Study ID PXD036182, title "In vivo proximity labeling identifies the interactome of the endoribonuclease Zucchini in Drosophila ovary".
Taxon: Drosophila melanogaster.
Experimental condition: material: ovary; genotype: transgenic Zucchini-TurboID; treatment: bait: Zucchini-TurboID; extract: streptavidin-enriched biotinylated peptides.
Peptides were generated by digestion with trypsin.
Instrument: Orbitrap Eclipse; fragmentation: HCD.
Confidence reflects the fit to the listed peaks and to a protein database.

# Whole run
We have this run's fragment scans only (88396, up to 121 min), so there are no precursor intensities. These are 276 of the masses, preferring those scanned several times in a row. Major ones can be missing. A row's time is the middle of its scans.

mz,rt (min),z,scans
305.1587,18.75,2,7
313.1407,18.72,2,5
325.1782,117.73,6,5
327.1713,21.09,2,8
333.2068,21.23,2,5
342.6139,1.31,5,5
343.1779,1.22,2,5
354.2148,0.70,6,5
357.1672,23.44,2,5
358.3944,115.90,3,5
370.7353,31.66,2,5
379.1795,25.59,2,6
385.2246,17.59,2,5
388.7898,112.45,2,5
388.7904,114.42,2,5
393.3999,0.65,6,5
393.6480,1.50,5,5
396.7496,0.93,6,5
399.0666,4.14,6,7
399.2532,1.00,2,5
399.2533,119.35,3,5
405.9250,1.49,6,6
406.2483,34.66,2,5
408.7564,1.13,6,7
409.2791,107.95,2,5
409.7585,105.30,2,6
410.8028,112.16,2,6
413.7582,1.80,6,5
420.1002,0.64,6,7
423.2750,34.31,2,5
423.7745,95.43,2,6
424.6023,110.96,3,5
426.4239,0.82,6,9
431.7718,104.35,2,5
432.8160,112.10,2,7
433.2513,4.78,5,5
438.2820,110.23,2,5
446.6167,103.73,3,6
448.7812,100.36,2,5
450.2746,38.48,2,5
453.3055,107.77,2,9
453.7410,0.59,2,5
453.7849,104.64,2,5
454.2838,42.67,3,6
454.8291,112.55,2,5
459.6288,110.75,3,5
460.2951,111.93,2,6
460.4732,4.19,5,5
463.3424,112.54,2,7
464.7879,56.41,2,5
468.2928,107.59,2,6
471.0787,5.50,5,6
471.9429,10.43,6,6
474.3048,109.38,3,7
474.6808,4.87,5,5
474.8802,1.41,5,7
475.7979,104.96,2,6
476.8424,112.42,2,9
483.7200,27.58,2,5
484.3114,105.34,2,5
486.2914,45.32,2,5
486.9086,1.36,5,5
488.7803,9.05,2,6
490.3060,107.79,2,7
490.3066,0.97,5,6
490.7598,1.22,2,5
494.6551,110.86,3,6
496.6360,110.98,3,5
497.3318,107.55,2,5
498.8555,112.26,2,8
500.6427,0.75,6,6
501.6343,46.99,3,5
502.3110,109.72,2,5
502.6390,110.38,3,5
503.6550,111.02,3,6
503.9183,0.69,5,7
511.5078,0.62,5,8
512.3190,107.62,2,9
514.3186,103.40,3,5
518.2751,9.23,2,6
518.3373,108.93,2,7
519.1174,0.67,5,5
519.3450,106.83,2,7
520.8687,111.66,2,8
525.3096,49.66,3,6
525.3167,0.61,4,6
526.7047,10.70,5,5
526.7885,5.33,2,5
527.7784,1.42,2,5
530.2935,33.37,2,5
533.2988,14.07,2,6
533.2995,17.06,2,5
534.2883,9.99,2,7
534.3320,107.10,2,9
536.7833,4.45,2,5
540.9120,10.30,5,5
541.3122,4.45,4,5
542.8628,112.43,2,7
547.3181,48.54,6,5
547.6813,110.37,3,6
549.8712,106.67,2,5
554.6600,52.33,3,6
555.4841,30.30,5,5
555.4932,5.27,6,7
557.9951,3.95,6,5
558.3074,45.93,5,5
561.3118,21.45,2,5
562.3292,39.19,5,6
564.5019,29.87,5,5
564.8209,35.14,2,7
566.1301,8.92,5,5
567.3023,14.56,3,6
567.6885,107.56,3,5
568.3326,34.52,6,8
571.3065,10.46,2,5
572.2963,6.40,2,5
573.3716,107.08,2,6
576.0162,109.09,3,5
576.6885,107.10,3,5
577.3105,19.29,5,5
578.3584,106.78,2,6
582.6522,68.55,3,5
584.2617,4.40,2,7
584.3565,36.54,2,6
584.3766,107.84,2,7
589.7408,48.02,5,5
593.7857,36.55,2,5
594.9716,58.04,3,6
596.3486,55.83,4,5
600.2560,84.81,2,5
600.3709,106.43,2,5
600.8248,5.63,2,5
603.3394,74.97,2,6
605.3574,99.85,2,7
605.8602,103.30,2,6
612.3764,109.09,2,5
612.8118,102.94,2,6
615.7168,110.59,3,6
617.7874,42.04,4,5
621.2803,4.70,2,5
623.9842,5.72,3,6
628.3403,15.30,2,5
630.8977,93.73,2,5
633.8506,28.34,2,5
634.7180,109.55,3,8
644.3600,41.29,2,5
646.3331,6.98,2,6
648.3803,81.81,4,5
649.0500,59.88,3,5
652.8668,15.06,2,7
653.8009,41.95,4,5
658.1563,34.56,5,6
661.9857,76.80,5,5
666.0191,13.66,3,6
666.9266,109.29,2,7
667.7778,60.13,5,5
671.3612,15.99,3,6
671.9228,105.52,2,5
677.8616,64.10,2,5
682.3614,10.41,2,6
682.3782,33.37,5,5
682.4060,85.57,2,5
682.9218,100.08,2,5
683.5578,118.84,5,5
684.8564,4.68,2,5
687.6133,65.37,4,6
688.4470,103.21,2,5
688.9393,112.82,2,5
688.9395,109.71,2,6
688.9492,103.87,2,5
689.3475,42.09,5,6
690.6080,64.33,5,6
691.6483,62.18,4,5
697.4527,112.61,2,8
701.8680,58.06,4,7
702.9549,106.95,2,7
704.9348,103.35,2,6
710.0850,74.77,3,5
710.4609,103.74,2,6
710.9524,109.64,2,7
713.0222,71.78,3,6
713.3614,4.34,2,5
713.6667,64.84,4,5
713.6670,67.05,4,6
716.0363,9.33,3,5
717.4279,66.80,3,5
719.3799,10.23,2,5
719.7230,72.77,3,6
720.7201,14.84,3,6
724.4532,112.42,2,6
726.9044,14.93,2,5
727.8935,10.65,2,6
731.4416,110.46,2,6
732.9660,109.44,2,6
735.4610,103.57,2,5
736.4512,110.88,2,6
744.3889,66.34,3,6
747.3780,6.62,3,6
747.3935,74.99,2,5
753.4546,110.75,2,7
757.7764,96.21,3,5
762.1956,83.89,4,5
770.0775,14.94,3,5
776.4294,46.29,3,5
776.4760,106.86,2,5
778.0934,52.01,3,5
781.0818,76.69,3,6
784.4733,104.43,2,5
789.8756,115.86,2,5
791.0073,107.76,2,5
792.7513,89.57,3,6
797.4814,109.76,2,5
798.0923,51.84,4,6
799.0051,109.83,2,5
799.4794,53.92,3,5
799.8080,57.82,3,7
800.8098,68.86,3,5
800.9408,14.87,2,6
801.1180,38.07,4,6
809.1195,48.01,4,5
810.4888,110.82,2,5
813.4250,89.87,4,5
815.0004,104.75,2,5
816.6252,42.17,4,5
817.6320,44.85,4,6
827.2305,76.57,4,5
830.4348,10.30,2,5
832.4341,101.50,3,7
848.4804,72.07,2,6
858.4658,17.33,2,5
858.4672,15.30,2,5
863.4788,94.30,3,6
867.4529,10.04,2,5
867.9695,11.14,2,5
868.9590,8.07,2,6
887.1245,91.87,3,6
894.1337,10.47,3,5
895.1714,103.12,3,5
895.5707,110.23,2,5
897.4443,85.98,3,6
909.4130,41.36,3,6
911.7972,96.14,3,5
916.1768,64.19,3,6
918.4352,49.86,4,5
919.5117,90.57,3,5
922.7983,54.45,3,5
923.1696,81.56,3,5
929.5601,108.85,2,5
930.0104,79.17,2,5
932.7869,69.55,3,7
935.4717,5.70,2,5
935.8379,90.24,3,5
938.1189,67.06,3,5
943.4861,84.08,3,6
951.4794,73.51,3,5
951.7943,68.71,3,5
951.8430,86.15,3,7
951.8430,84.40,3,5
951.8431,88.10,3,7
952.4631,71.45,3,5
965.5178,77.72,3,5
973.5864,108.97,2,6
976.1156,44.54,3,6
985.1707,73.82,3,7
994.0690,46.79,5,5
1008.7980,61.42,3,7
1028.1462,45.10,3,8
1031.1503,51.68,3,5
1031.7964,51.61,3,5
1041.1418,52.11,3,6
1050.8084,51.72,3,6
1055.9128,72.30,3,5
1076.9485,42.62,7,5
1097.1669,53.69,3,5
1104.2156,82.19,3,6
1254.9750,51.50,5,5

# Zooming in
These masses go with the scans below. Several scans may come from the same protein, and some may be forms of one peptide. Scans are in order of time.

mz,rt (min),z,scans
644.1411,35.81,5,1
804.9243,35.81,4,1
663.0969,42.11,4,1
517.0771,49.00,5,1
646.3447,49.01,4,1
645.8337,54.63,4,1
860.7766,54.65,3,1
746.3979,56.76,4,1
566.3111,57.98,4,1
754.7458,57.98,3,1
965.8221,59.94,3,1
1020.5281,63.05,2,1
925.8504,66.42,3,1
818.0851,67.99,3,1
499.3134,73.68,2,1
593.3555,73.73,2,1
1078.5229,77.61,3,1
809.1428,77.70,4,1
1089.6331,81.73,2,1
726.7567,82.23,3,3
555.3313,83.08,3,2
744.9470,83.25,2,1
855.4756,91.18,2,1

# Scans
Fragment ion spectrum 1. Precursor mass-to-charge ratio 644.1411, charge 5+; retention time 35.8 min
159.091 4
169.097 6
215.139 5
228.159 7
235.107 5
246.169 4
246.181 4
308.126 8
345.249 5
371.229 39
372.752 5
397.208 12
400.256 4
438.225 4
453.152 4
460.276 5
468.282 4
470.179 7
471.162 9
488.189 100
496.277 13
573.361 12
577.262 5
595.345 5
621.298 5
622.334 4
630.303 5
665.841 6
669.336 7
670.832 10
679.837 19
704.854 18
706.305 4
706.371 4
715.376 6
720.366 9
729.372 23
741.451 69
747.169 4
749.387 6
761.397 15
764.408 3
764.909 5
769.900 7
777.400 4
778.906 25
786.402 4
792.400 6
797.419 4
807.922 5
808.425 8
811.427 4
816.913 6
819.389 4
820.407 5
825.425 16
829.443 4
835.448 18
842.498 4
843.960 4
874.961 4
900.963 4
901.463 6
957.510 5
Leading candidate: EGKPRKVC(+57.02)GC(+57.02)SVVVIKDFGEETPALDVVK
Chance of being right: 90%
Alternative assignments: -
From: Small ribosomal subunit protein eS12 (RpS12, P80455)
Assignments:
mz,ion
741.451,y7
371.229,y7^2+
778.906,b14^2+
729.372,b13^2+
679.837,b12^2+
835.448,b15^2+
496.277,PALDV internal
573.361,y5
397.208,PALD internal
670.832,b12-H2O^2+
720.366,b13-H2O^2+
769.900,b14-H2O^2+
792.400,b21^3+
169.097,PA internal
749.387,b20^3+
621.298,b11-H2O^2+
630.303,b11^2+
460.276,y4
345.249,y3
595.345,PALDVV internal
842.498,y8
706.371,b19^3+
246.181,y2

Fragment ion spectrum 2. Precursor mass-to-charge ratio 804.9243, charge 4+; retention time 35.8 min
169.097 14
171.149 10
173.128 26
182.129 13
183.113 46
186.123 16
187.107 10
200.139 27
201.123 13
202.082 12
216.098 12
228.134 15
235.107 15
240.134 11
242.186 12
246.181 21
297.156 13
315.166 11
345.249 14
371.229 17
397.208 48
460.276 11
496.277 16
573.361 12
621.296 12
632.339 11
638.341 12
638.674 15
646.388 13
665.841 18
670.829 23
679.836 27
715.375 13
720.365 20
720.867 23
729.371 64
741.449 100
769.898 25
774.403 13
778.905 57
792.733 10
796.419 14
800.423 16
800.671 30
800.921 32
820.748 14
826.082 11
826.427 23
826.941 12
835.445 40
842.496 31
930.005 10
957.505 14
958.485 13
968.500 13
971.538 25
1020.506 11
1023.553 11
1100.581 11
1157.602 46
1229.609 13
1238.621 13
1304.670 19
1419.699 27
The same neutral mass as scan 1, at another charge and at about the same time. The peaks in common include scan 1's b15^2+, y2, y3, y4, y5, y7, y7^2+ and y8.
Leading candidate: EGKPRKVC(+57.02)GC(+57.02)SVVVIKDFGEETPALDVVK
Chance of being right: 99%
Alternative assignments: -
From: Small ribosomal subunit protein eS12 (RpS12, P80455)
Assignments:
mz,ion
741.449,y7
729.371,b13^2+
778.905,b14^2+
397.208,PALD internal
1157.602,y11
835.445,b15^2+
800.921,precursor-NH3^4+ isotope
842.496,y8
800.671,precursor-NH3^4+
679.836,b12^2+
1419.699,y13
173.128,y3^2+
769.898,b14-H2O^2+
971.538,y9
670.829,b12-H2O^2+
720.867,b13-H2O^2+ isotope
246.181,y2
720.365,b13-H2O^2+
1304.670,y12
371.229,y7^2+
496.277,PALDV internal
800.423,precursor-H2O^4+
186.123,GK internal
638.674,b17^3+ isotope
169.097,PA internal
345.249,y3
1229.609,b22-H2O^2+
1238.621,b22^2+
774.403,y14^2+
297.156,b3-H2O
826.941,b15-NH3^2+
573.361,y5
621.296,b11-H2O^2+
638.341,b17^3+
242.186,IK internal
826.082,b22^3+
1100.581,y10
460.276,y4
315.166,b3
930.005,y17^2+
187.107,SV internal

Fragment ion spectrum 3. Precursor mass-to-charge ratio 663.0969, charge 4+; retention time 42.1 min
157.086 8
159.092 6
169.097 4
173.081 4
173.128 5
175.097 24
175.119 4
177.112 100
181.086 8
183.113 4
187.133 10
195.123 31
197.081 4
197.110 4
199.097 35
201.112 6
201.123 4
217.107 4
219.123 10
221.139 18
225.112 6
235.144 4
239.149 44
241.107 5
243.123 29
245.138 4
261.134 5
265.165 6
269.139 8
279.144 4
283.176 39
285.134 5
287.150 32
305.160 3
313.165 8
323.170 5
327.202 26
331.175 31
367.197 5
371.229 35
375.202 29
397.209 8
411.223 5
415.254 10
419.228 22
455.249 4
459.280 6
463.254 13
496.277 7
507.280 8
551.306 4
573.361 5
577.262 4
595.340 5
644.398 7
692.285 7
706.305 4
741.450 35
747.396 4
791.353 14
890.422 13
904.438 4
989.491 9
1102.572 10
Against scan 2, this peptide measures about 567.31 Da lighter. The peaks in common include scan 2's y3^2+, y5, y7 and y7^2+.
Leading candidate: KVC(+57.02)GC(+57.02)SVVVIKDFGEETPALDVVK
Chance of being right: 90%
Alternative assignments: -
From: Small ribosomal subunit protein eS12 (RpS12, P80455)
Assignments:
mz,ion
741.450,y7
371.229,y7^2+
791.353,b7
890.422,b8
1102.572,b10
989.491,b9
644.398,y6
692.285,b6
573.361,y5
173.128,y3^2+
904.438,b16^2+

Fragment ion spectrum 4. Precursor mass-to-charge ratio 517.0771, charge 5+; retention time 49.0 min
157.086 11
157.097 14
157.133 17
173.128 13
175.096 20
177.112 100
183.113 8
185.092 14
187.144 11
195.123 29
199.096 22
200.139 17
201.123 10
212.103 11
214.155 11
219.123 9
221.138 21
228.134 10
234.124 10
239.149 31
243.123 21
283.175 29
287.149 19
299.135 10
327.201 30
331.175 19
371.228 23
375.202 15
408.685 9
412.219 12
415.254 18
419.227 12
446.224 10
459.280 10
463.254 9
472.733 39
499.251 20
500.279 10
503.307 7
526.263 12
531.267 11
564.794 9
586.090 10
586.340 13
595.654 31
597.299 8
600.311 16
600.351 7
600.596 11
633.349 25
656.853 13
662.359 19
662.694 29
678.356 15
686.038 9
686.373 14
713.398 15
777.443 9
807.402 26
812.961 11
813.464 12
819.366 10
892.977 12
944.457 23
Leading candidate: SPNLNASLC(+57.02)AKLLAAIHEYRPDK
Chance of being right: 99%
Alternative assignments: -
From: RRP12-like protein (CG2691, Q9VYA7)
Assignments:
mz,ion
472.733,y7^2+
595.654,y15^3+
662.694,y17^3+ isotope
807.402,y6
633.349,y16^3+
944.457,y7
662.359,y17^3+
600.311,y10^2+
678.356,y5
713.398,y12^2+
185.092,b2
686.373,y18^3+ isotope
157.097,a2
656.853,y11^2+
412.219,b4
892.977,y15^2+
813.464,y14^2+ isotope
526.263,b5
812.961,y14^2+
299.135,b3
686.038,y18^3+
777.443,y13^2+
564.794,y9^2+
597.299,b6

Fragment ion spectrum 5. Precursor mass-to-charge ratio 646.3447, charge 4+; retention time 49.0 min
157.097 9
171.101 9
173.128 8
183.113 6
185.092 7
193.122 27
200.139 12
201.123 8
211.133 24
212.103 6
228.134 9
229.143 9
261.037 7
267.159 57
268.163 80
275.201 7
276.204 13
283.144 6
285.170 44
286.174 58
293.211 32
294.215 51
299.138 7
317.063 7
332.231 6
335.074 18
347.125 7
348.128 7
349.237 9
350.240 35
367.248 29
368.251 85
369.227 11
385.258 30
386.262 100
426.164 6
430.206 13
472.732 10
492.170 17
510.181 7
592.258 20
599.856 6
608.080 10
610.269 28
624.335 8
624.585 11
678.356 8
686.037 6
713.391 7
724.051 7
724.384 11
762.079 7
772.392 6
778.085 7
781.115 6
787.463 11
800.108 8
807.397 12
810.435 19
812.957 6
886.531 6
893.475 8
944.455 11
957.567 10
Leading candidate: SPNLNASLC(+57.02)AKLLAAIHEYRPDK selected as M+1
Chance of being right: 70%
Alternative assignments: -
From: RRP12-like protein (CG2691, Q9VYA7), if the peptide is right
Assignments:
mz,ion
807.397,y6
944.455,y7
724.384,y19^3+ isotope
624.585,y22^4+ isotope
472.732,y7^2+
157.097,a2
624.335,y22^4+
678.356,y5
185.092,b2
299.138,b3
724.051,y19^3+
713.391,y12^2+
812.957,y14^2+
686.037,y18^3+

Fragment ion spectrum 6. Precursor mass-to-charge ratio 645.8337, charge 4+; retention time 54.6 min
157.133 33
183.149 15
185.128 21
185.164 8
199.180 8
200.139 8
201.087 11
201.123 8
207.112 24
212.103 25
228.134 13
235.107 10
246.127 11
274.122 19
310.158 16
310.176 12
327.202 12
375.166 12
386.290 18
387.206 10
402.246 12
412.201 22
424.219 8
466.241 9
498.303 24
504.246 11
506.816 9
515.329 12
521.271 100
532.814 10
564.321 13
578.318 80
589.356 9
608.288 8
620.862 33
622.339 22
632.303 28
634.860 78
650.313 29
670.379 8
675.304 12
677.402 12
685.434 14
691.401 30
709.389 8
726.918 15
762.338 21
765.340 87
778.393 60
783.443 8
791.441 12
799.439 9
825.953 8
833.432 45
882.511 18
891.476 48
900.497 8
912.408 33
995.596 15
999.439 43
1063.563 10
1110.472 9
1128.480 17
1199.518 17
Leading candidate: ALDKRQAVLC(+57.02)ILAESFDEPNYK
Chance of being right: 99%
Alternative assignments: -
From: Small ribosomal subunit protein eS12 (RpS12, P80455)
Assignments:
mz,ion
521.271,y4
765.340,y6
578.318,b10^2+
634.860,b11^2+
999.439,y8
157.133,a2
912.408,y7
691.401,b12^2+
650.313,y5
632.303,y5-H2O
212.103,PN internal
498.303,b9^2+
207.112,SF-CO internal
185.128,b2
274.122,LC(+57.02) internal
882.511,b8
1128.480,y9
1199.518,y10
726.918,b13^2+
995.596,b9
791.441,b14^2+
375.166,PNY internal
310.176,y2
201.087,AE internal
504.246,y4-NH3
246.127,LC(+57.02)-CO internal
387.206,LC(+57.02)I internal
235.107,SF internal
1110.472,y9-H2O
825.953,b15-H2O^2+
783.443,b7
424.219,y3

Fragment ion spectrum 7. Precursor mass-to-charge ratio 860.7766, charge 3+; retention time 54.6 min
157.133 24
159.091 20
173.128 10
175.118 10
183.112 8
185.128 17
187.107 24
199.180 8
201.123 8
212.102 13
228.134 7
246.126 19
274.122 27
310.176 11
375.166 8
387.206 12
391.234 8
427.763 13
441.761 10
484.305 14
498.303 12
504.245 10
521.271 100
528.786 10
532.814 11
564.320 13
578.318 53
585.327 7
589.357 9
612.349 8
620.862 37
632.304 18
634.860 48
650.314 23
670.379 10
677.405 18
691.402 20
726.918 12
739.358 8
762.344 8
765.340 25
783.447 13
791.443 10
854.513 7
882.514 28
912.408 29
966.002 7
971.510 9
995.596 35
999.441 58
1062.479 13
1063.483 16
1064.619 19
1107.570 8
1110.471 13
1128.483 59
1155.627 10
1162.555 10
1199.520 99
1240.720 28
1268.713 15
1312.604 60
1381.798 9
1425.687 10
Same neutral mass as scan 6, at another charge and at about the same time. Recurring here: that scan's y2, y4, y5, y6, y7, y8, y9 and y10.
Leading candidate: ALDKRQAVLC(+57.02)ILAESFDEPNYK
Chance of being right: 99%
Alternative assignments: -
From: Small ribosomal subunit protein eS12 (RpS12, P80455)
Assignments:
mz,ion
521.271,y4
1199.520,y10
1312.604,y11
1128.483,y9
999.441,y8
578.318,b10^2+
634.860,b11^2+
995.596,b9
912.408,y7
882.514,b8
1240.720,a11
274.122,LC(+57.02) internal
765.340,y6
157.133,a2
650.314,y5
691.402,b12^2+
246.126,LC(+57.02)-CO internal
632.304,y5-H2O
185.128,b2
1268.713,b11
212.102,PN internal
1110.471,y9-H2O
783.447,b7
726.918,b13^2+
498.303,b9^2+
387.206,LC(+57.02)I internal
310.176,y2
441.761,b8^2+
1155.627,b10
504.245,y4-NH3
791.443,b14^2+
1425.687,y12
1381.798,b12
375.166,PNY internal
966.002,b17^2+

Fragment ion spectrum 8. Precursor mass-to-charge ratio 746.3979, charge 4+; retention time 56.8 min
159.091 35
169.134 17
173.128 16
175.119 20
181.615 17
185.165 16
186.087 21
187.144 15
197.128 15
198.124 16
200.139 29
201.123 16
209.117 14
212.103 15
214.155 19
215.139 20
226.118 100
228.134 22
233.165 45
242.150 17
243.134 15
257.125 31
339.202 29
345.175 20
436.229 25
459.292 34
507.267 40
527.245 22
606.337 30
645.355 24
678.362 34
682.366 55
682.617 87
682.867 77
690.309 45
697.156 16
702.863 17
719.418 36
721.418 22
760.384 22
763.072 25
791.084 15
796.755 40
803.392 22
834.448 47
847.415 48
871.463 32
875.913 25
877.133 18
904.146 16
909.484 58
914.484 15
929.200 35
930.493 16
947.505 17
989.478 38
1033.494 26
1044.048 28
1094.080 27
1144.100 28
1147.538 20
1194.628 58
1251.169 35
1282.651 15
Leading candidate: AANPQITTVEVVRQLSKNWSDADAQLK
Chance of being right: 99%
Alternative assignments: -
From: Mitochondrial transcription factor A, isoform B (TFAM, Q86BR8)
Assignments:
mz,ion
682.617,y24^4+ isotope
682.867,y24^4+ 2nd isotope
909.484,y24^3+
1194.628,y21^2+
682.366,y24^4+
847.415,y8
834.448,y22^3+
796.755,y21^3+
1251.169,y22^2+
159.091,immonium W
459.292,y4
678.362,b7-H2O
257.125,b3
339.202,PQI internal
1044.048,y18^2+
1144.100,y20^2+
1033.494,y9
763.072,y20^3+
645.355,y6
760.384,y7
1147.538,y10
877.133,y23^3+
947.505,y25^3+

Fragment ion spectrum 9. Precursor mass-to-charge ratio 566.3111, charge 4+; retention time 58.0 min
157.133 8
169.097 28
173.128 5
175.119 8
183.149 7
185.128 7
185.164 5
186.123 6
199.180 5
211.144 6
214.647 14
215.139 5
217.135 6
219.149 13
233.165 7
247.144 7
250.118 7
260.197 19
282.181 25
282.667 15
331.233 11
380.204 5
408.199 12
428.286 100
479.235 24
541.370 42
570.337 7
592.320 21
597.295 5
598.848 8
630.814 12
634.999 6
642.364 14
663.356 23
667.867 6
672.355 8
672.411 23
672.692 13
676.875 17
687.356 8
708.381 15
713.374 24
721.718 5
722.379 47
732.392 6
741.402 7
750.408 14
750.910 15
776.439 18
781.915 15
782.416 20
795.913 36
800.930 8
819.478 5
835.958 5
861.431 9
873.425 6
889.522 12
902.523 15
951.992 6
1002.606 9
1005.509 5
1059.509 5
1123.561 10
Leading candidate: AAQHAIALIIHGSC(+57.02)FMLPAIK
Chance of being right: 99%
Alternative assignments: -
From: RRP12-like protein (CG2691, Q9VYA7)
Assignments:
mz,ion
428.286,y4
722.379,b14^2+
541.370,y5
795.913,b15^2+
169.097,PA internal
282.181,LPA internal
713.374,b14-H2O^2+
479.235,b5
672.411,y6
663.356,b7
592.320,b6
260.197,y2
776.439,b8
214.647,y4^2+
642.364,b13^2+
889.522,b9
630.814,y11^2+
408.199,b4
331.233,y3
1123.561,y10
1002.606,b10
861.431,b16^2+
687.356,y12^2+
598.848,b12^2+
157.133,AI-CO internal
570.337,b11^2+
183.149,LP-CO internal
185.128,AI internal
211.144,LP internal
835.958,y15^2+
380.204,a4
819.478,y7

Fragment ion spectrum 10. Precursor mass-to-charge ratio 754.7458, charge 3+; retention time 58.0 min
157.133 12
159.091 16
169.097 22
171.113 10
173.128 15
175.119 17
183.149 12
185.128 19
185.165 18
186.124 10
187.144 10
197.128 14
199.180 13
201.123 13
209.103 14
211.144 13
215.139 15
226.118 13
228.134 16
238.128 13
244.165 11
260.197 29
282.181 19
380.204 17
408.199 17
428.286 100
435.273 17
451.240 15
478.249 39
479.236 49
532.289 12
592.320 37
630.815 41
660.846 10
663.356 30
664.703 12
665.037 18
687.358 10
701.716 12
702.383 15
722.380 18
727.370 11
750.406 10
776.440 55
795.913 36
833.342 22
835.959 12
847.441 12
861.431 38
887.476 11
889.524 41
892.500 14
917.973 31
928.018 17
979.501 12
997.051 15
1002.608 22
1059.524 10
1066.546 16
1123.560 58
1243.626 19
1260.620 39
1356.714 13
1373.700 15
The same neutral mass as scan 9, at another charge and at about the same time. Shared peaks include scan 9's b15^2+, b16^2+, y2, y4, y10, y11^2+, y12^2+ and y15^2+.
Leading candidate: AAQHAIALIIHGSC(+57.02)FMLPAIK
Chance of being right: 99%
Alternative assignments: -
From: RRP12-like protein (CG2691, Q9VYA7)
Assignments:
mz,ion
428.286,y4
1123.560,y10
776.440,b8
479.236,b5
630.815,y11^2+
889.524,b9
1260.620,y11
861.431,b16^2+
592.320,b6
795.913,b15^2+
917.973,b17^2+
663.356,b7
260.197,y2
169.097,PA internal
1002.608,b10
282.181,LPA internal
185.128,AI internal
665.037,y18^3+ isotope
722.380,b14^2+
928.018,y17^2+
408.199,b4
380.204,a4
1066.546,y9
1373.700,y12
451.240,a5
892.500,y16^2+
209.103,HA internal
211.144,LP internal
835.959,y15^2+
664.703,y18^3+
157.133,AI-CO internal
979.501,y8
183.149,LP-CO internal
687.358,y12^2+

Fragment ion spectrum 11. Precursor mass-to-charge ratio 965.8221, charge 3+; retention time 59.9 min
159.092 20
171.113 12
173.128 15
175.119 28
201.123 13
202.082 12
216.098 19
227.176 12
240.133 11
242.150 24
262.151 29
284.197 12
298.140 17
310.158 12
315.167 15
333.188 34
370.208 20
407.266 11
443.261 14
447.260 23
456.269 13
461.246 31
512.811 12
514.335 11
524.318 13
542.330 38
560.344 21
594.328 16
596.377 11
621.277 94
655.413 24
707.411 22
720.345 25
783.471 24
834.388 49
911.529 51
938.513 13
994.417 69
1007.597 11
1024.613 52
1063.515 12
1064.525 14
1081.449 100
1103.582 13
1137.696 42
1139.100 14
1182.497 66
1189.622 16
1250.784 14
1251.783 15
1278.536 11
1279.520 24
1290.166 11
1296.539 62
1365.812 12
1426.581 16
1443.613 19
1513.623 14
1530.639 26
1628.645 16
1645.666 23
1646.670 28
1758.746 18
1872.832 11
Leading candidate: KNSIVLQQILLDSFNTSC(+57.02)NVC(+57.02)QASR
Chance of being right: 99%
Alternative assignments: -
From: RRP12-like protein (CG2691, Q9VYA7)
Assignments:
mz,ion
1081.449,y9
621.277,y5
994.417,y8
1182.497,y10
1296.539,y11
1024.613,b9
911.529,b8
834.388,y7
1137.696,b10
542.330,b5
333.188,y3
461.246,y4
262.151,y2
1646.670,y14 isotope
175.119,y1
1530.639,y13
720.345,y6
242.150,LQ internal
783.471,b7
1279.520,y11-NH3
655.413,b6
1645.666,y14
447.260,b8-H2O^2+
560.344,b10-H2O^2+
370.208,LQQ internal
216.098,NT internal
1443.613,y12
1758.746,y15
1426.581,y12-NH3
1628.645,y14-NH3
315.167,NSI internal
173.128,SI-CO internal
1251.783,b11 isotope
1250.784,b11
443.261,b4
1513.623,y13-NH3
456.269,b8^2+
201.123,SI internal
524.318,b5-H2O
1365.812,b12
202.082,NS internal
512.811,b9^2+
227.176,IL internal
514.335,a5
1278.536,y11-H2O

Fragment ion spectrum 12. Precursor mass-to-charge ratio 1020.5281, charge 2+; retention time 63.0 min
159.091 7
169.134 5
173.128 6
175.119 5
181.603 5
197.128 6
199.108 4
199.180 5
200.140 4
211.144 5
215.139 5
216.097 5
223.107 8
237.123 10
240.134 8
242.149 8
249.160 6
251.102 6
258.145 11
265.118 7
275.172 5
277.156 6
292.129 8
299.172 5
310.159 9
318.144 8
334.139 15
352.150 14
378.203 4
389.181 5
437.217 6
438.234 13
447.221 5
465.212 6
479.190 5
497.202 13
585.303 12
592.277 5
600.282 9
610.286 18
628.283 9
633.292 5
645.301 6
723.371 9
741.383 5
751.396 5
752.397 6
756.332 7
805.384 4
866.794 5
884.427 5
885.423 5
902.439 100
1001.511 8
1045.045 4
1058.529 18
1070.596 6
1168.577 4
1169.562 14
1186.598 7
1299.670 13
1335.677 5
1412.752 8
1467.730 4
Leading candidate: SYTYLLLQGVPGYFYQK
Chance of being right: 99%
Alternative assignments: -
From: Alpha-1,2-mannosyltransferase Alg9 (Alg9, Q9VBV8)
Assignments:
mz,ion
902.439,y7
1058.529,y9
610.286,b5-H2O
334.139,b3-H2O
1169.562,y10-NH3
352.150,b3
1299.670,y11
497.202,b4-H2O
438.234,y3
585.303,y4
258.145,y2-NH3
237.123,YT-CO internal
723.371,b6-H2O
242.149,LQ internal
1001.511,y8
318.144,PGY internal
223.107,a2
1412.752,y12
292.129,YQ internal
1186.598,y10
265.118,YT internal
756.332,PGYFYQ internal
465.212,PGYF internal
277.156,YL internal
197.128,VP internal
249.160,YL-CO internal
251.102,b2
885.423,y7-NH3
275.172,y2
169.134,VP-CO internal
741.383,b6
299.172,LQG internal
805.384,y6
378.203,TYL internal

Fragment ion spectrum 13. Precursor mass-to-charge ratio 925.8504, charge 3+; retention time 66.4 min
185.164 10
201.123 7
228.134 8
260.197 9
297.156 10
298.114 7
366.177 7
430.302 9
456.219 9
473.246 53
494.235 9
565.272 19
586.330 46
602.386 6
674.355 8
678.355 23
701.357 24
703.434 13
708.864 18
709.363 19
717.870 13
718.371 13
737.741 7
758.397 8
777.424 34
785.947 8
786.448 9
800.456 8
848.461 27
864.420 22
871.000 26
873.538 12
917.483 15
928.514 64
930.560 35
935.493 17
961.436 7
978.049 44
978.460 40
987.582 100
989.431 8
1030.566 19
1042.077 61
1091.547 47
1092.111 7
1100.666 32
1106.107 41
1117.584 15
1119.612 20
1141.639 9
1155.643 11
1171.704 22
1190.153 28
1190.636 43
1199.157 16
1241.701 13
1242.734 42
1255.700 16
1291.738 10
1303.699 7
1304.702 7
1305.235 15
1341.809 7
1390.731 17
Leading candidate: DLHQALVASIANNSVAAIGGGLTTAAVLK
Chance of being right: 99%
Alternative assignments: -
From: RH49436p (msi, Q8MS04)
Assignments:
mz,ion
987.582,y11
1242.734,y14
930.560,y10
777.424,b7
1100.666,y12
848.461,b8
678.355,b6
1171.704,y13
1119.612,b11
1030.566,b10-H2O
709.363,b14-NH3^2+
565.272,b5
708.864,b14-H2O^2+
935.493,b9
917.483,b9-H2O
703.434,y7
718.371,b14^2+ isotope
717.870,b14^2+
873.538,y9
494.235,b4
260.197,y2
430.302,y4
228.134,IGG internal
758.397,b15-H2O^2+
674.355,b13^2+
1341.809,y15
201.123,a2
366.177,b3
602.386,y6
Looks chimeric with: SGSSRVLITTDLLARGIDVQQVSLVINYDLPSNR, charge 4, m/z 925.76; its peaks: y4 473.246, y5 586.330, y6 701.357, b8 800.456, y7 864.420, y8 978.460, y9 1091.547, b11 1117.584, y11 1303.699, y12 1390.731

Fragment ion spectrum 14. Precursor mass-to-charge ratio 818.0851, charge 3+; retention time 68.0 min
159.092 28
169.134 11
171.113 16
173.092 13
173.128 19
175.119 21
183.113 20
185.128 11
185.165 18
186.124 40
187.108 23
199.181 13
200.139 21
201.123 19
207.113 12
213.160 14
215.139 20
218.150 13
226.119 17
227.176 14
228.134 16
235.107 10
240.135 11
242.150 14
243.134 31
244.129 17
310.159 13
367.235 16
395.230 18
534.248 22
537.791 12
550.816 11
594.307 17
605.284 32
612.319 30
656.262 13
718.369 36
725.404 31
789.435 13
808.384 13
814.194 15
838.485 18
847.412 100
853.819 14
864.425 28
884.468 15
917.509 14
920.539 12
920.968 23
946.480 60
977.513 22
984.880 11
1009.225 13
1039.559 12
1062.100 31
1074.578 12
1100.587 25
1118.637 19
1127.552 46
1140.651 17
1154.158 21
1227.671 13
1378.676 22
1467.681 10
Leading candidate: C(+39.99)GIGKLILFDYDKVELANMNR
Chance of being right: 70%
Alternative assignments: -
From: Ubiquitin-like modifier-activating enzyme 5 (Uba5, Q9VYY3), if the peptide is right
Assignments:
mz,ion
847.412,y7
946.480,y8
718.369,y6
605.284,y5
725.404,b7
612.319,b6
864.425,y14^2+
1100.587,b10
920.968,y15^2+
977.513,y16^2+
534.248,y4
1378.676,b12
175.119,y1
838.485,b8
594.307,b6-H2O
228.134,GIG internal
1074.578,y9
537.791,y9^2+
1467.681,y12

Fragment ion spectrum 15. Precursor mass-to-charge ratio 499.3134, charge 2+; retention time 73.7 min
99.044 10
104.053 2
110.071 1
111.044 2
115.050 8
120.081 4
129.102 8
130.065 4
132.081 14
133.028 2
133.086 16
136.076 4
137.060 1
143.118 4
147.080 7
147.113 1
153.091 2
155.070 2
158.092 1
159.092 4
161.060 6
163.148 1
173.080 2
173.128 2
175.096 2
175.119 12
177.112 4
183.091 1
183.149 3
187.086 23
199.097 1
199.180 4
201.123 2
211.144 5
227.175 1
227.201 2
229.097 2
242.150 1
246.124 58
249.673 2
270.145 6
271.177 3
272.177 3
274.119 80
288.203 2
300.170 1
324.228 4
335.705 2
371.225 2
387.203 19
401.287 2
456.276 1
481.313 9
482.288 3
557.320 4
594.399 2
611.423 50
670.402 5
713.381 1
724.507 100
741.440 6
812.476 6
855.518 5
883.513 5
Leading candidate: SWLLPLLR
Chance of being right: 99%
Alternative assignments: -
From: RRP12-like protein (CG2691, Q9VYA7)
Assignments:
mz,ion
724.507,y6
274.119,b2
246.124,a2
611.423,y5
387.203,b3
175.119,y1
481.313,y4-NH3
211.144,LP internal
199.180,LL-CO internal
324.228,LLP internal
159.092,immonium W
272.177,WL-CO internal
271.177,y2-NH3
183.149,LP-CO internal
594.399,y5-NH3
249.673,y4^2+
401.287,y3
288.203,y2
158.092,y1-NH3
300.170,WL internal
227.175,LL internal

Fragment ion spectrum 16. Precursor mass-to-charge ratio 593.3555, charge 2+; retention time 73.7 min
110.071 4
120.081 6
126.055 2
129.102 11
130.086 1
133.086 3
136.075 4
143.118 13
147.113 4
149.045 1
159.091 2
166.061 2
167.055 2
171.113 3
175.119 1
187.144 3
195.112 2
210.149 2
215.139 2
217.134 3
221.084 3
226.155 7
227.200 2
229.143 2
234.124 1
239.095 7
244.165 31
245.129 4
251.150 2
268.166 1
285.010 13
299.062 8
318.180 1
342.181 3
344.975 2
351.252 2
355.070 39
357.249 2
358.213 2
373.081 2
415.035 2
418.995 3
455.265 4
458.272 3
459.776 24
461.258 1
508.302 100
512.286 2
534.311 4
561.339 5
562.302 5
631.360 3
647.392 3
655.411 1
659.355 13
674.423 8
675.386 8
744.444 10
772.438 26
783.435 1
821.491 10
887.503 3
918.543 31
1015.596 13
Leading candidate: GLPPFLGFLPK
Chance of being right: 99%
Alternative assignments: -
From: NADH-ubiquinone oxidoreductase chain 2 (mt:ND2, P03896)
Assignments:
mz,ion
508.302,y9^2+
918.543,y8
244.165,y2
459.776,y8^2+
143.118,a2
659.355,PPFLGF internal
1015.596,y9
129.102,y1-H2O
821.491,y7
674.423,y6
675.386,PFLGFL internal
226.155,y2-H2O
120.081,immonium F
562.302,PFLGF internal
561.339,y5
147.113,y1
455.265,LPPF internal
245.129,PF internal
171.113,b2
217.134,PF-CO internal
342.181,PPF internal
357.249,y3
512.286,b5
358.213,PFL internal
195.112,PP internal
318.180,FLG internal
130.086,y1-NH3
268.166,b3

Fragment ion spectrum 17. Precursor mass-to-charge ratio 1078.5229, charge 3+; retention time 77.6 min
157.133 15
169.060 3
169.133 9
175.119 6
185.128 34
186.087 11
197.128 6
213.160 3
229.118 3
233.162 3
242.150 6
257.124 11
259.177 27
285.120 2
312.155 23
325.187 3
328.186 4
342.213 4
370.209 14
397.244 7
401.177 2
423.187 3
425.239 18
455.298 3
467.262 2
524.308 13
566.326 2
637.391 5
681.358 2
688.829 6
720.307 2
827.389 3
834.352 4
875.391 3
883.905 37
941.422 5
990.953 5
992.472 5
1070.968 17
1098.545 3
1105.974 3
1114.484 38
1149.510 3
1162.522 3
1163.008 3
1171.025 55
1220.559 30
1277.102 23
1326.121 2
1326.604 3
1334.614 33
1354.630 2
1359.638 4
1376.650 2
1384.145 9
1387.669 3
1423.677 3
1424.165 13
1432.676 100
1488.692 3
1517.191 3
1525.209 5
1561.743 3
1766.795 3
Leading candidate: IAGQPVDLVLSC(+57.02)VDNFEARMAINAAC(+57.02)NER
Chance of being right: 99%
Alternative assignments: -
From: Ubiquitin-like modifier-activating enzyme 5 (Uba5, Q9VYY3)
Assignments:
mz,ion
1432.676,y25^2+
1171.025,y20^2+
1114.484,y19^2+
883.905,y15^2+
185.128,b2
1334.614,y23^2+
1220.559,y21^2+
1277.102,y22^2+
312.155,PVD internal
425.239,PVDL internal
1070.968,y18^2+
157.133,a2
370.209,b4
524.308,PVDLV internal
1424.165,y25-NH3^2+
257.124,AGQ internal
186.087,GQ internal
169.133,PV-CO internal
1384.145,y24^2+
242.150,b3
688.829,y12^2+
197.128,PV internal
175.119,y1
990.953,y17^2+
941.422,y16^2+
1525.209,y27^2+
637.391,PVDLVL internal
834.352,y7
342.213,a4
328.186,VDL internal
1149.510,y10
875.391,y15-NH3^2+
1766.795,y15
229.118,DL internal
213.160,LV internal
1162.522,y20-NH3^2+
325.187,QPV internal
1423.677,y25-H2O^2+
1105.974,y19-NH3^2+
720.307,y6
566.326,b6
681.358,b7
467.262,b5
401.177,y3-NH3
1376.650,y12

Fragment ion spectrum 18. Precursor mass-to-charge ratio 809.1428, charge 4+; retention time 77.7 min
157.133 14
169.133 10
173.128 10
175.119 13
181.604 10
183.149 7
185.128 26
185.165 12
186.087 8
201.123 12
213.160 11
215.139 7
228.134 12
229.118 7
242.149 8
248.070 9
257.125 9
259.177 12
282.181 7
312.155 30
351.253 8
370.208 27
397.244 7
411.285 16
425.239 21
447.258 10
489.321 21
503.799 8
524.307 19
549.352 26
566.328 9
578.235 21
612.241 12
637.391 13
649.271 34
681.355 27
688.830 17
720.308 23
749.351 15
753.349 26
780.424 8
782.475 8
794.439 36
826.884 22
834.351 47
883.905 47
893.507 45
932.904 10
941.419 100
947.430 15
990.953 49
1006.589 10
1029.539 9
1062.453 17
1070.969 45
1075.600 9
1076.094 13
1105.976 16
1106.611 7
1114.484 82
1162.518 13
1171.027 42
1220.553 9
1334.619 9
The same neutral mass as scan 17, at another charge and at about the same time. Recurring here: scan 17's y15^2+, y16^2+, y17^2+, y18^2+, y19^2+, y20^2+, y21^2+ and y23^2+.
Leading candidate: IAGQPVDLVLSC(+57.02)VDNFEARMAINAAC(+57.02)NER
Chance of being right: 99%
Alternative assignments: -
From: Ubiquitin-like modifier-activating enzyme 5 (Uba5, Q9VYY3)
Assignments:
mz,ion
941.419,y16^2+
1114.484,y19^2+
990.953,y17^2+
883.905,y15^2+
834.351,y7
893.507,b9
1070.969,y18^2+
1171.027,y20^2+
794.439,b8
649.271,y5
312.155,PVD internal
681.355,b7
370.208,b4
185.128,b2
753.349,y13^2+
720.308,y6
826.884,y14^2+
425.239,PVDL internal
578.235,y4
524.307,PVDLV internal
688.830,y12^2+
1062.453,y18-NH3^2+
1105.976,y19-NH3^2+
947.430,y8
157.133,a2
175.119,y1
637.391,PVDLVL internal
1162.518,y20-NH3^2+
201.123,LS internal
228.134,IN internal
185.165,LV-CO internal
213.160,LV internal
1006.589,b10
932.904,y16-NH3^2+
173.128,LS-CO internal
1334.619,y23^2+
1220.553,y21^2+
248.070,SC(+57.02) internal
566.328,b6
257.125,AGQ internal
186.087,GQ internal
242.149,b3
229.118,DL internal

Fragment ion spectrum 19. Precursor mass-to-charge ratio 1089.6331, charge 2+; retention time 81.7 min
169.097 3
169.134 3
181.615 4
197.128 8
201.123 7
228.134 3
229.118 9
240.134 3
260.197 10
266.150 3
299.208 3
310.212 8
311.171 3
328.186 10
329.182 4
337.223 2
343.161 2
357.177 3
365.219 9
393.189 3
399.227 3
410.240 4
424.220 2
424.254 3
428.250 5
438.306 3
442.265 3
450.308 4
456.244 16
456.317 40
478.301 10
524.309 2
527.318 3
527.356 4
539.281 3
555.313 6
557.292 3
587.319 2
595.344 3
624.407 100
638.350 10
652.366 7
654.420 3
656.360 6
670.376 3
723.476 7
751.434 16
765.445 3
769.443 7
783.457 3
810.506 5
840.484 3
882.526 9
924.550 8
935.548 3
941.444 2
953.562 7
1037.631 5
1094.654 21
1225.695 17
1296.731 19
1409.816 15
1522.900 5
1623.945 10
Leading candidate: DIVAGVTLLAMGINSVPAPVLK
Chance of being right: 99%
Alternative assignments: -
From: RRP12-like protein (CG2691, Q9VYA7)
Assignments:
mz,ion
624.407,y6
456.317,y4
1094.654,y11
1296.731,y13
1225.695,y12
456.244,b5
751.434,b8-H2O
1409.816,y14
1623.945,y16
638.350,b7-H2O
478.301,PAPVL internal
328.186,b3
260.197,y2
365.219,VPAP internal
229.118,b2
882.526,b9
197.128,VP internal
310.212,PVL internal
924.550,y9
953.562,b10
201.123,a2
723.476,y7
769.443,b8
656.360,b7
555.313,b6
428.250,a5
1037.631,y10
810.506,y8
1522.900,y15
329.182,AGVT internal
527.356,y5
935.548,b10-H2O
228.134,IN internal
169.097,PA internal
527.318,a6
399.227,b4
266.150,PAP internal
169.134,VP-CO internal
438.306,y4-H2O

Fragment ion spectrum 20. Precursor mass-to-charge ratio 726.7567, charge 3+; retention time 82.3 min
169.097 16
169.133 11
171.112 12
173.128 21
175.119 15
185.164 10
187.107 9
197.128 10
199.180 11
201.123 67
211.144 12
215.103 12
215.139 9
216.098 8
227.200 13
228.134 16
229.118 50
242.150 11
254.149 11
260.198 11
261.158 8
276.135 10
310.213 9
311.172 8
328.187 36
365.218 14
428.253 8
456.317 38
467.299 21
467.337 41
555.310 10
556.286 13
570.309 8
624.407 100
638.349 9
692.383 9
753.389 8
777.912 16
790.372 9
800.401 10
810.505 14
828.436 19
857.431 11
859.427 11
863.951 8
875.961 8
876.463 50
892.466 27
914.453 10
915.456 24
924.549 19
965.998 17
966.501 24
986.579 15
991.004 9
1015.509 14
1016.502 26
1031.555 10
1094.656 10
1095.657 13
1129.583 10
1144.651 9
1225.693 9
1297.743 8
Same neutral mass as scan 19, in a different charge state. Recurring here: that scan's b6, y2, y4, y6, y8, y9, y11 and y12.
Leading candidate: DIVAGVTLLAMGINSVPAPVLK
Chance of being right: 90%
Alternative assignments: -
From: RRP12-like protein (CG2691, Q9VYA7)
Assignments:
mz,ion
624.407,y6
201.123,a2
229.118,b2
456.317,y4
328.187,b3
924.549,y9
228.134,VAG internal
365.218,VPAP internal
810.505,y8
260.198,y2
555.310,b6
1094.656,y11
310.213,PVL internal
1225.693,y12
638.349,b7-H2O

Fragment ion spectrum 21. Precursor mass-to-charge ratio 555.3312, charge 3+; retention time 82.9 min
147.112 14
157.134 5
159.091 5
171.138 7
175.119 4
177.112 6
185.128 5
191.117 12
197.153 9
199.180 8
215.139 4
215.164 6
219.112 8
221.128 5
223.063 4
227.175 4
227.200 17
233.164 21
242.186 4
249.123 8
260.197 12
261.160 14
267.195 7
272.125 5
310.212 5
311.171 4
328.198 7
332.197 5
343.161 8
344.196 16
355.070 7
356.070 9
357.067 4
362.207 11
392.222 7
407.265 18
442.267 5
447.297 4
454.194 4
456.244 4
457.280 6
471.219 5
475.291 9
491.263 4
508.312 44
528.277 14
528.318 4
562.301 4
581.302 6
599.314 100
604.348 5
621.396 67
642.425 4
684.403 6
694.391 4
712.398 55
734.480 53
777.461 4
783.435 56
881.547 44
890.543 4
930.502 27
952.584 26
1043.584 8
Leading candidate: KQAEAAIAFLITFIK
Chance of being right: 99%
Alternative assignments: -
From: RRP12-like protein (CG2691, Q9VYA7)
Assignments:
mz,ion
599.314,b6
621.396,y5
783.435,b8
712.398,b7
734.480,y6
508.312,y4
881.547,y7
930.502,b9
952.584,y8
233.164,FL-CO internal
407.265,y3
344.196,ITF-H2O internal
528.277,b5
147.112,y1
261.160,FL internal
191.117,AF-CO internal
260.197,y2
362.207,ITF internal
475.291,FLIT internal
249.123,TF internal
199.180,LI-CO internal
1043.584,b10
343.161,AEAA internal
219.112,AF internal
328.198,b3
392.222,b8^2+
684.403,a7
581.302,b6-H2O
332.197,IAF internal
185.128,AI internal
272.125,AEA internal
157.134,AI-CO internal
221.128,TF-CO internal
694.391,b7-H2O
311.171,b3-NH3
227.175,LI internal
215.139,IT internal
242.186,y2-H2O

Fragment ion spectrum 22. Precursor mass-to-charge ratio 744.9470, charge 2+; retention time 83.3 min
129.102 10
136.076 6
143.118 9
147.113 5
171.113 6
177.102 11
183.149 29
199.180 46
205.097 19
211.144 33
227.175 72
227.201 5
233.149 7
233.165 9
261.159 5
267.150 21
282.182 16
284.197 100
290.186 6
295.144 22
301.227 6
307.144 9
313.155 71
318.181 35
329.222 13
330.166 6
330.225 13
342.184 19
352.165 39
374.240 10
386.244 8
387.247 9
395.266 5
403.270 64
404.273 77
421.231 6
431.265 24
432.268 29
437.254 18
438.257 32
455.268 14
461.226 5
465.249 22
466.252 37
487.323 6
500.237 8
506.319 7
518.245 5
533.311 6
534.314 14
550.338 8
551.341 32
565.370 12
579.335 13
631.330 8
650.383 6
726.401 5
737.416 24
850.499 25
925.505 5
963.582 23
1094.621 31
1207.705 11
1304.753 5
Leading candidate: IAPLMLISYLNIK
Chance of being right: 90%
Alternative assignments: -
From: NADH-ubiquinone oxidoreductase chain 2 (mt:ND2, P03896)
Assignments:
mz,ion
1094.621,y9
850.499,y7
737.416,y6
963.582,y8
282.182,b3
1207.705,y10
129.102,y1-H2O
374.240,y3
487.323,y4
136.076,immonium Y
650.383,y5
395.266,b4
147.113,y1
1304.753,y11

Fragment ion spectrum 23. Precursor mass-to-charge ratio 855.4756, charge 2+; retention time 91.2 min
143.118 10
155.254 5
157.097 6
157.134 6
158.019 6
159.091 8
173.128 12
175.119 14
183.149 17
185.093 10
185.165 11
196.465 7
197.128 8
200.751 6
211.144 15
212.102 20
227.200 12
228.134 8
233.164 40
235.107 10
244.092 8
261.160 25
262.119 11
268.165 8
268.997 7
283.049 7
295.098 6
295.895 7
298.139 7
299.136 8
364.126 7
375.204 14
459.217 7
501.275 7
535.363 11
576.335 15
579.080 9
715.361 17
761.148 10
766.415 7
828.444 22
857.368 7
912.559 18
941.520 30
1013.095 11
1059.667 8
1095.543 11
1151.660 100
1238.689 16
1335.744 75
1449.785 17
Leading candidate: LFNPSPILIFYMVR
Chance of being right: 99%
Alternative assignments: -
From: Alpha-1,2-mannosyltransferase Alg9 (Alg9, Q9VBV8)
Assignments:
mz,ion
1151.660,y9
1335.744,y11
233.164,a2
941.520,y7
261.160,b2
828.444,y6
212.102,NP internal
183.149,PI-CO internal
1449.785,y12
715.361,y5
1238.689,y10
211.144,PI internal
576.335,y9^2+
375.204,b3
175.119,y1
262.119,FN internal
185.093,PS internal
299.136,NPS internal
157.097,PS-CO internal

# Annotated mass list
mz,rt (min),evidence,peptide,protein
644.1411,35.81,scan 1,EGKPRKVC(+57.02)GC(+57.02)SVVVIKDFGEETPALDVVK,RpS12
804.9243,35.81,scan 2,EGKPRKVC(+57.02)GC(+57.02)SVVVIKDFGEETPALDVVK,RpS12
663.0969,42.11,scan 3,KVC(+57.02)GC(+57.02)SVVVIKDFGEETPALDVVK,RpS12
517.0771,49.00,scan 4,SPNLNASLC(+57.02)AKLLAAIHEYRPDK,CG2691
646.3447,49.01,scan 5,SPNLNASLC(+57.02)AKLLAAIHEYRPDK selected as M+1 (uncertain),"CG2691, if the peptide is right"
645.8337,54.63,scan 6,ALDKRQAVLC(+57.02)ILAESFDEPNYK,RpS12
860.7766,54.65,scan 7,ALDKRQAVLC(+57.02)ILAESFDEPNYK,RpS12
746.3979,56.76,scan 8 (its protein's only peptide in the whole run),AANPQITTVEVVRQLSKNWSDADAQLK,TFAM (rests on one peptide)
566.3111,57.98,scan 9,AAQHAIALIIHGSC(+57.02)FMLPAIK,CG2691
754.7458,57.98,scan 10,AAQHAIALIIHGSC(+57.02)FMLPAIK,CG2691
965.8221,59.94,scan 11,KNSIVLQQILLDSFNTSC(+57.02)NVC(+57.02)QASR,CG2691
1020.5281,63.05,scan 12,SYTYLLLQGVPGYFYQK,Alg9
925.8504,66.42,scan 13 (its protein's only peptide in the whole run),DLHQALVASIANNSVAAIGGGLTTAAVLK,msi (rests on one peptide)
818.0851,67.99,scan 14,C(+39.99)GIGKLILFDYDKVELANMNR (uncertain),"Uba5, if the peptide is right"
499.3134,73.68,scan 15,SWLLPLLR,CG2691
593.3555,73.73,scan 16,GLPPFLGFLPK,mt:ND2
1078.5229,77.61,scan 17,IAGQPVDLVLSC(+57.02)VDNFEARMAINAAC(+57.02)NER,Uba5
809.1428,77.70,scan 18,IAGQPVDLVLSC(+57.02)VDNFEARMAINAAC(+57.02)NER,Uba5
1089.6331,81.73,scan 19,DIVAGVTLLAMGINSVPAPVLK,CG2691
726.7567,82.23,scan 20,DIVAGVTLLAMGINSVPAPVLK,CG2691
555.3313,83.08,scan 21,KQAEAAIAFLITFIK,CG2691
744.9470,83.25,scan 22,IAPLMLISYLNIK,mt:ND2
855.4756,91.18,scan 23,LFNPSPILIFYMVR,Alg9

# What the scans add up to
- Scans 1, 2, 3, 6 and 7: 3 peptides of Small ribosomal subunit protein eS12 (RpS12, P80455). These scans cover residues 48-69 and 104-132 of its 139 residues.
- Scans 4, 9, 10, 11, 15, 19, 20 and 21: 6 peptides of RRP12-like protein (CG2691, Q9VYA7). These scans cover residues 185-206, 277-297, 394-416, 596-603, 851-875 and 993-1007 of its 1384 residues. Scan 5 may belong here too.
- Scans 12 and 23: 2 peptides of Alpha-1,2-mannosyltransferase Alg9 (Alg9, Q9VBV8). These scans cover residues 128-158 of its 623 residues.
- Scans 16 and 22: 2 peptides of NADH-ubiquinone oxidoreductase chain 2 (mt:ND2, P03896). These scans cover residues 135-147 and 249-259 of its 341 residues.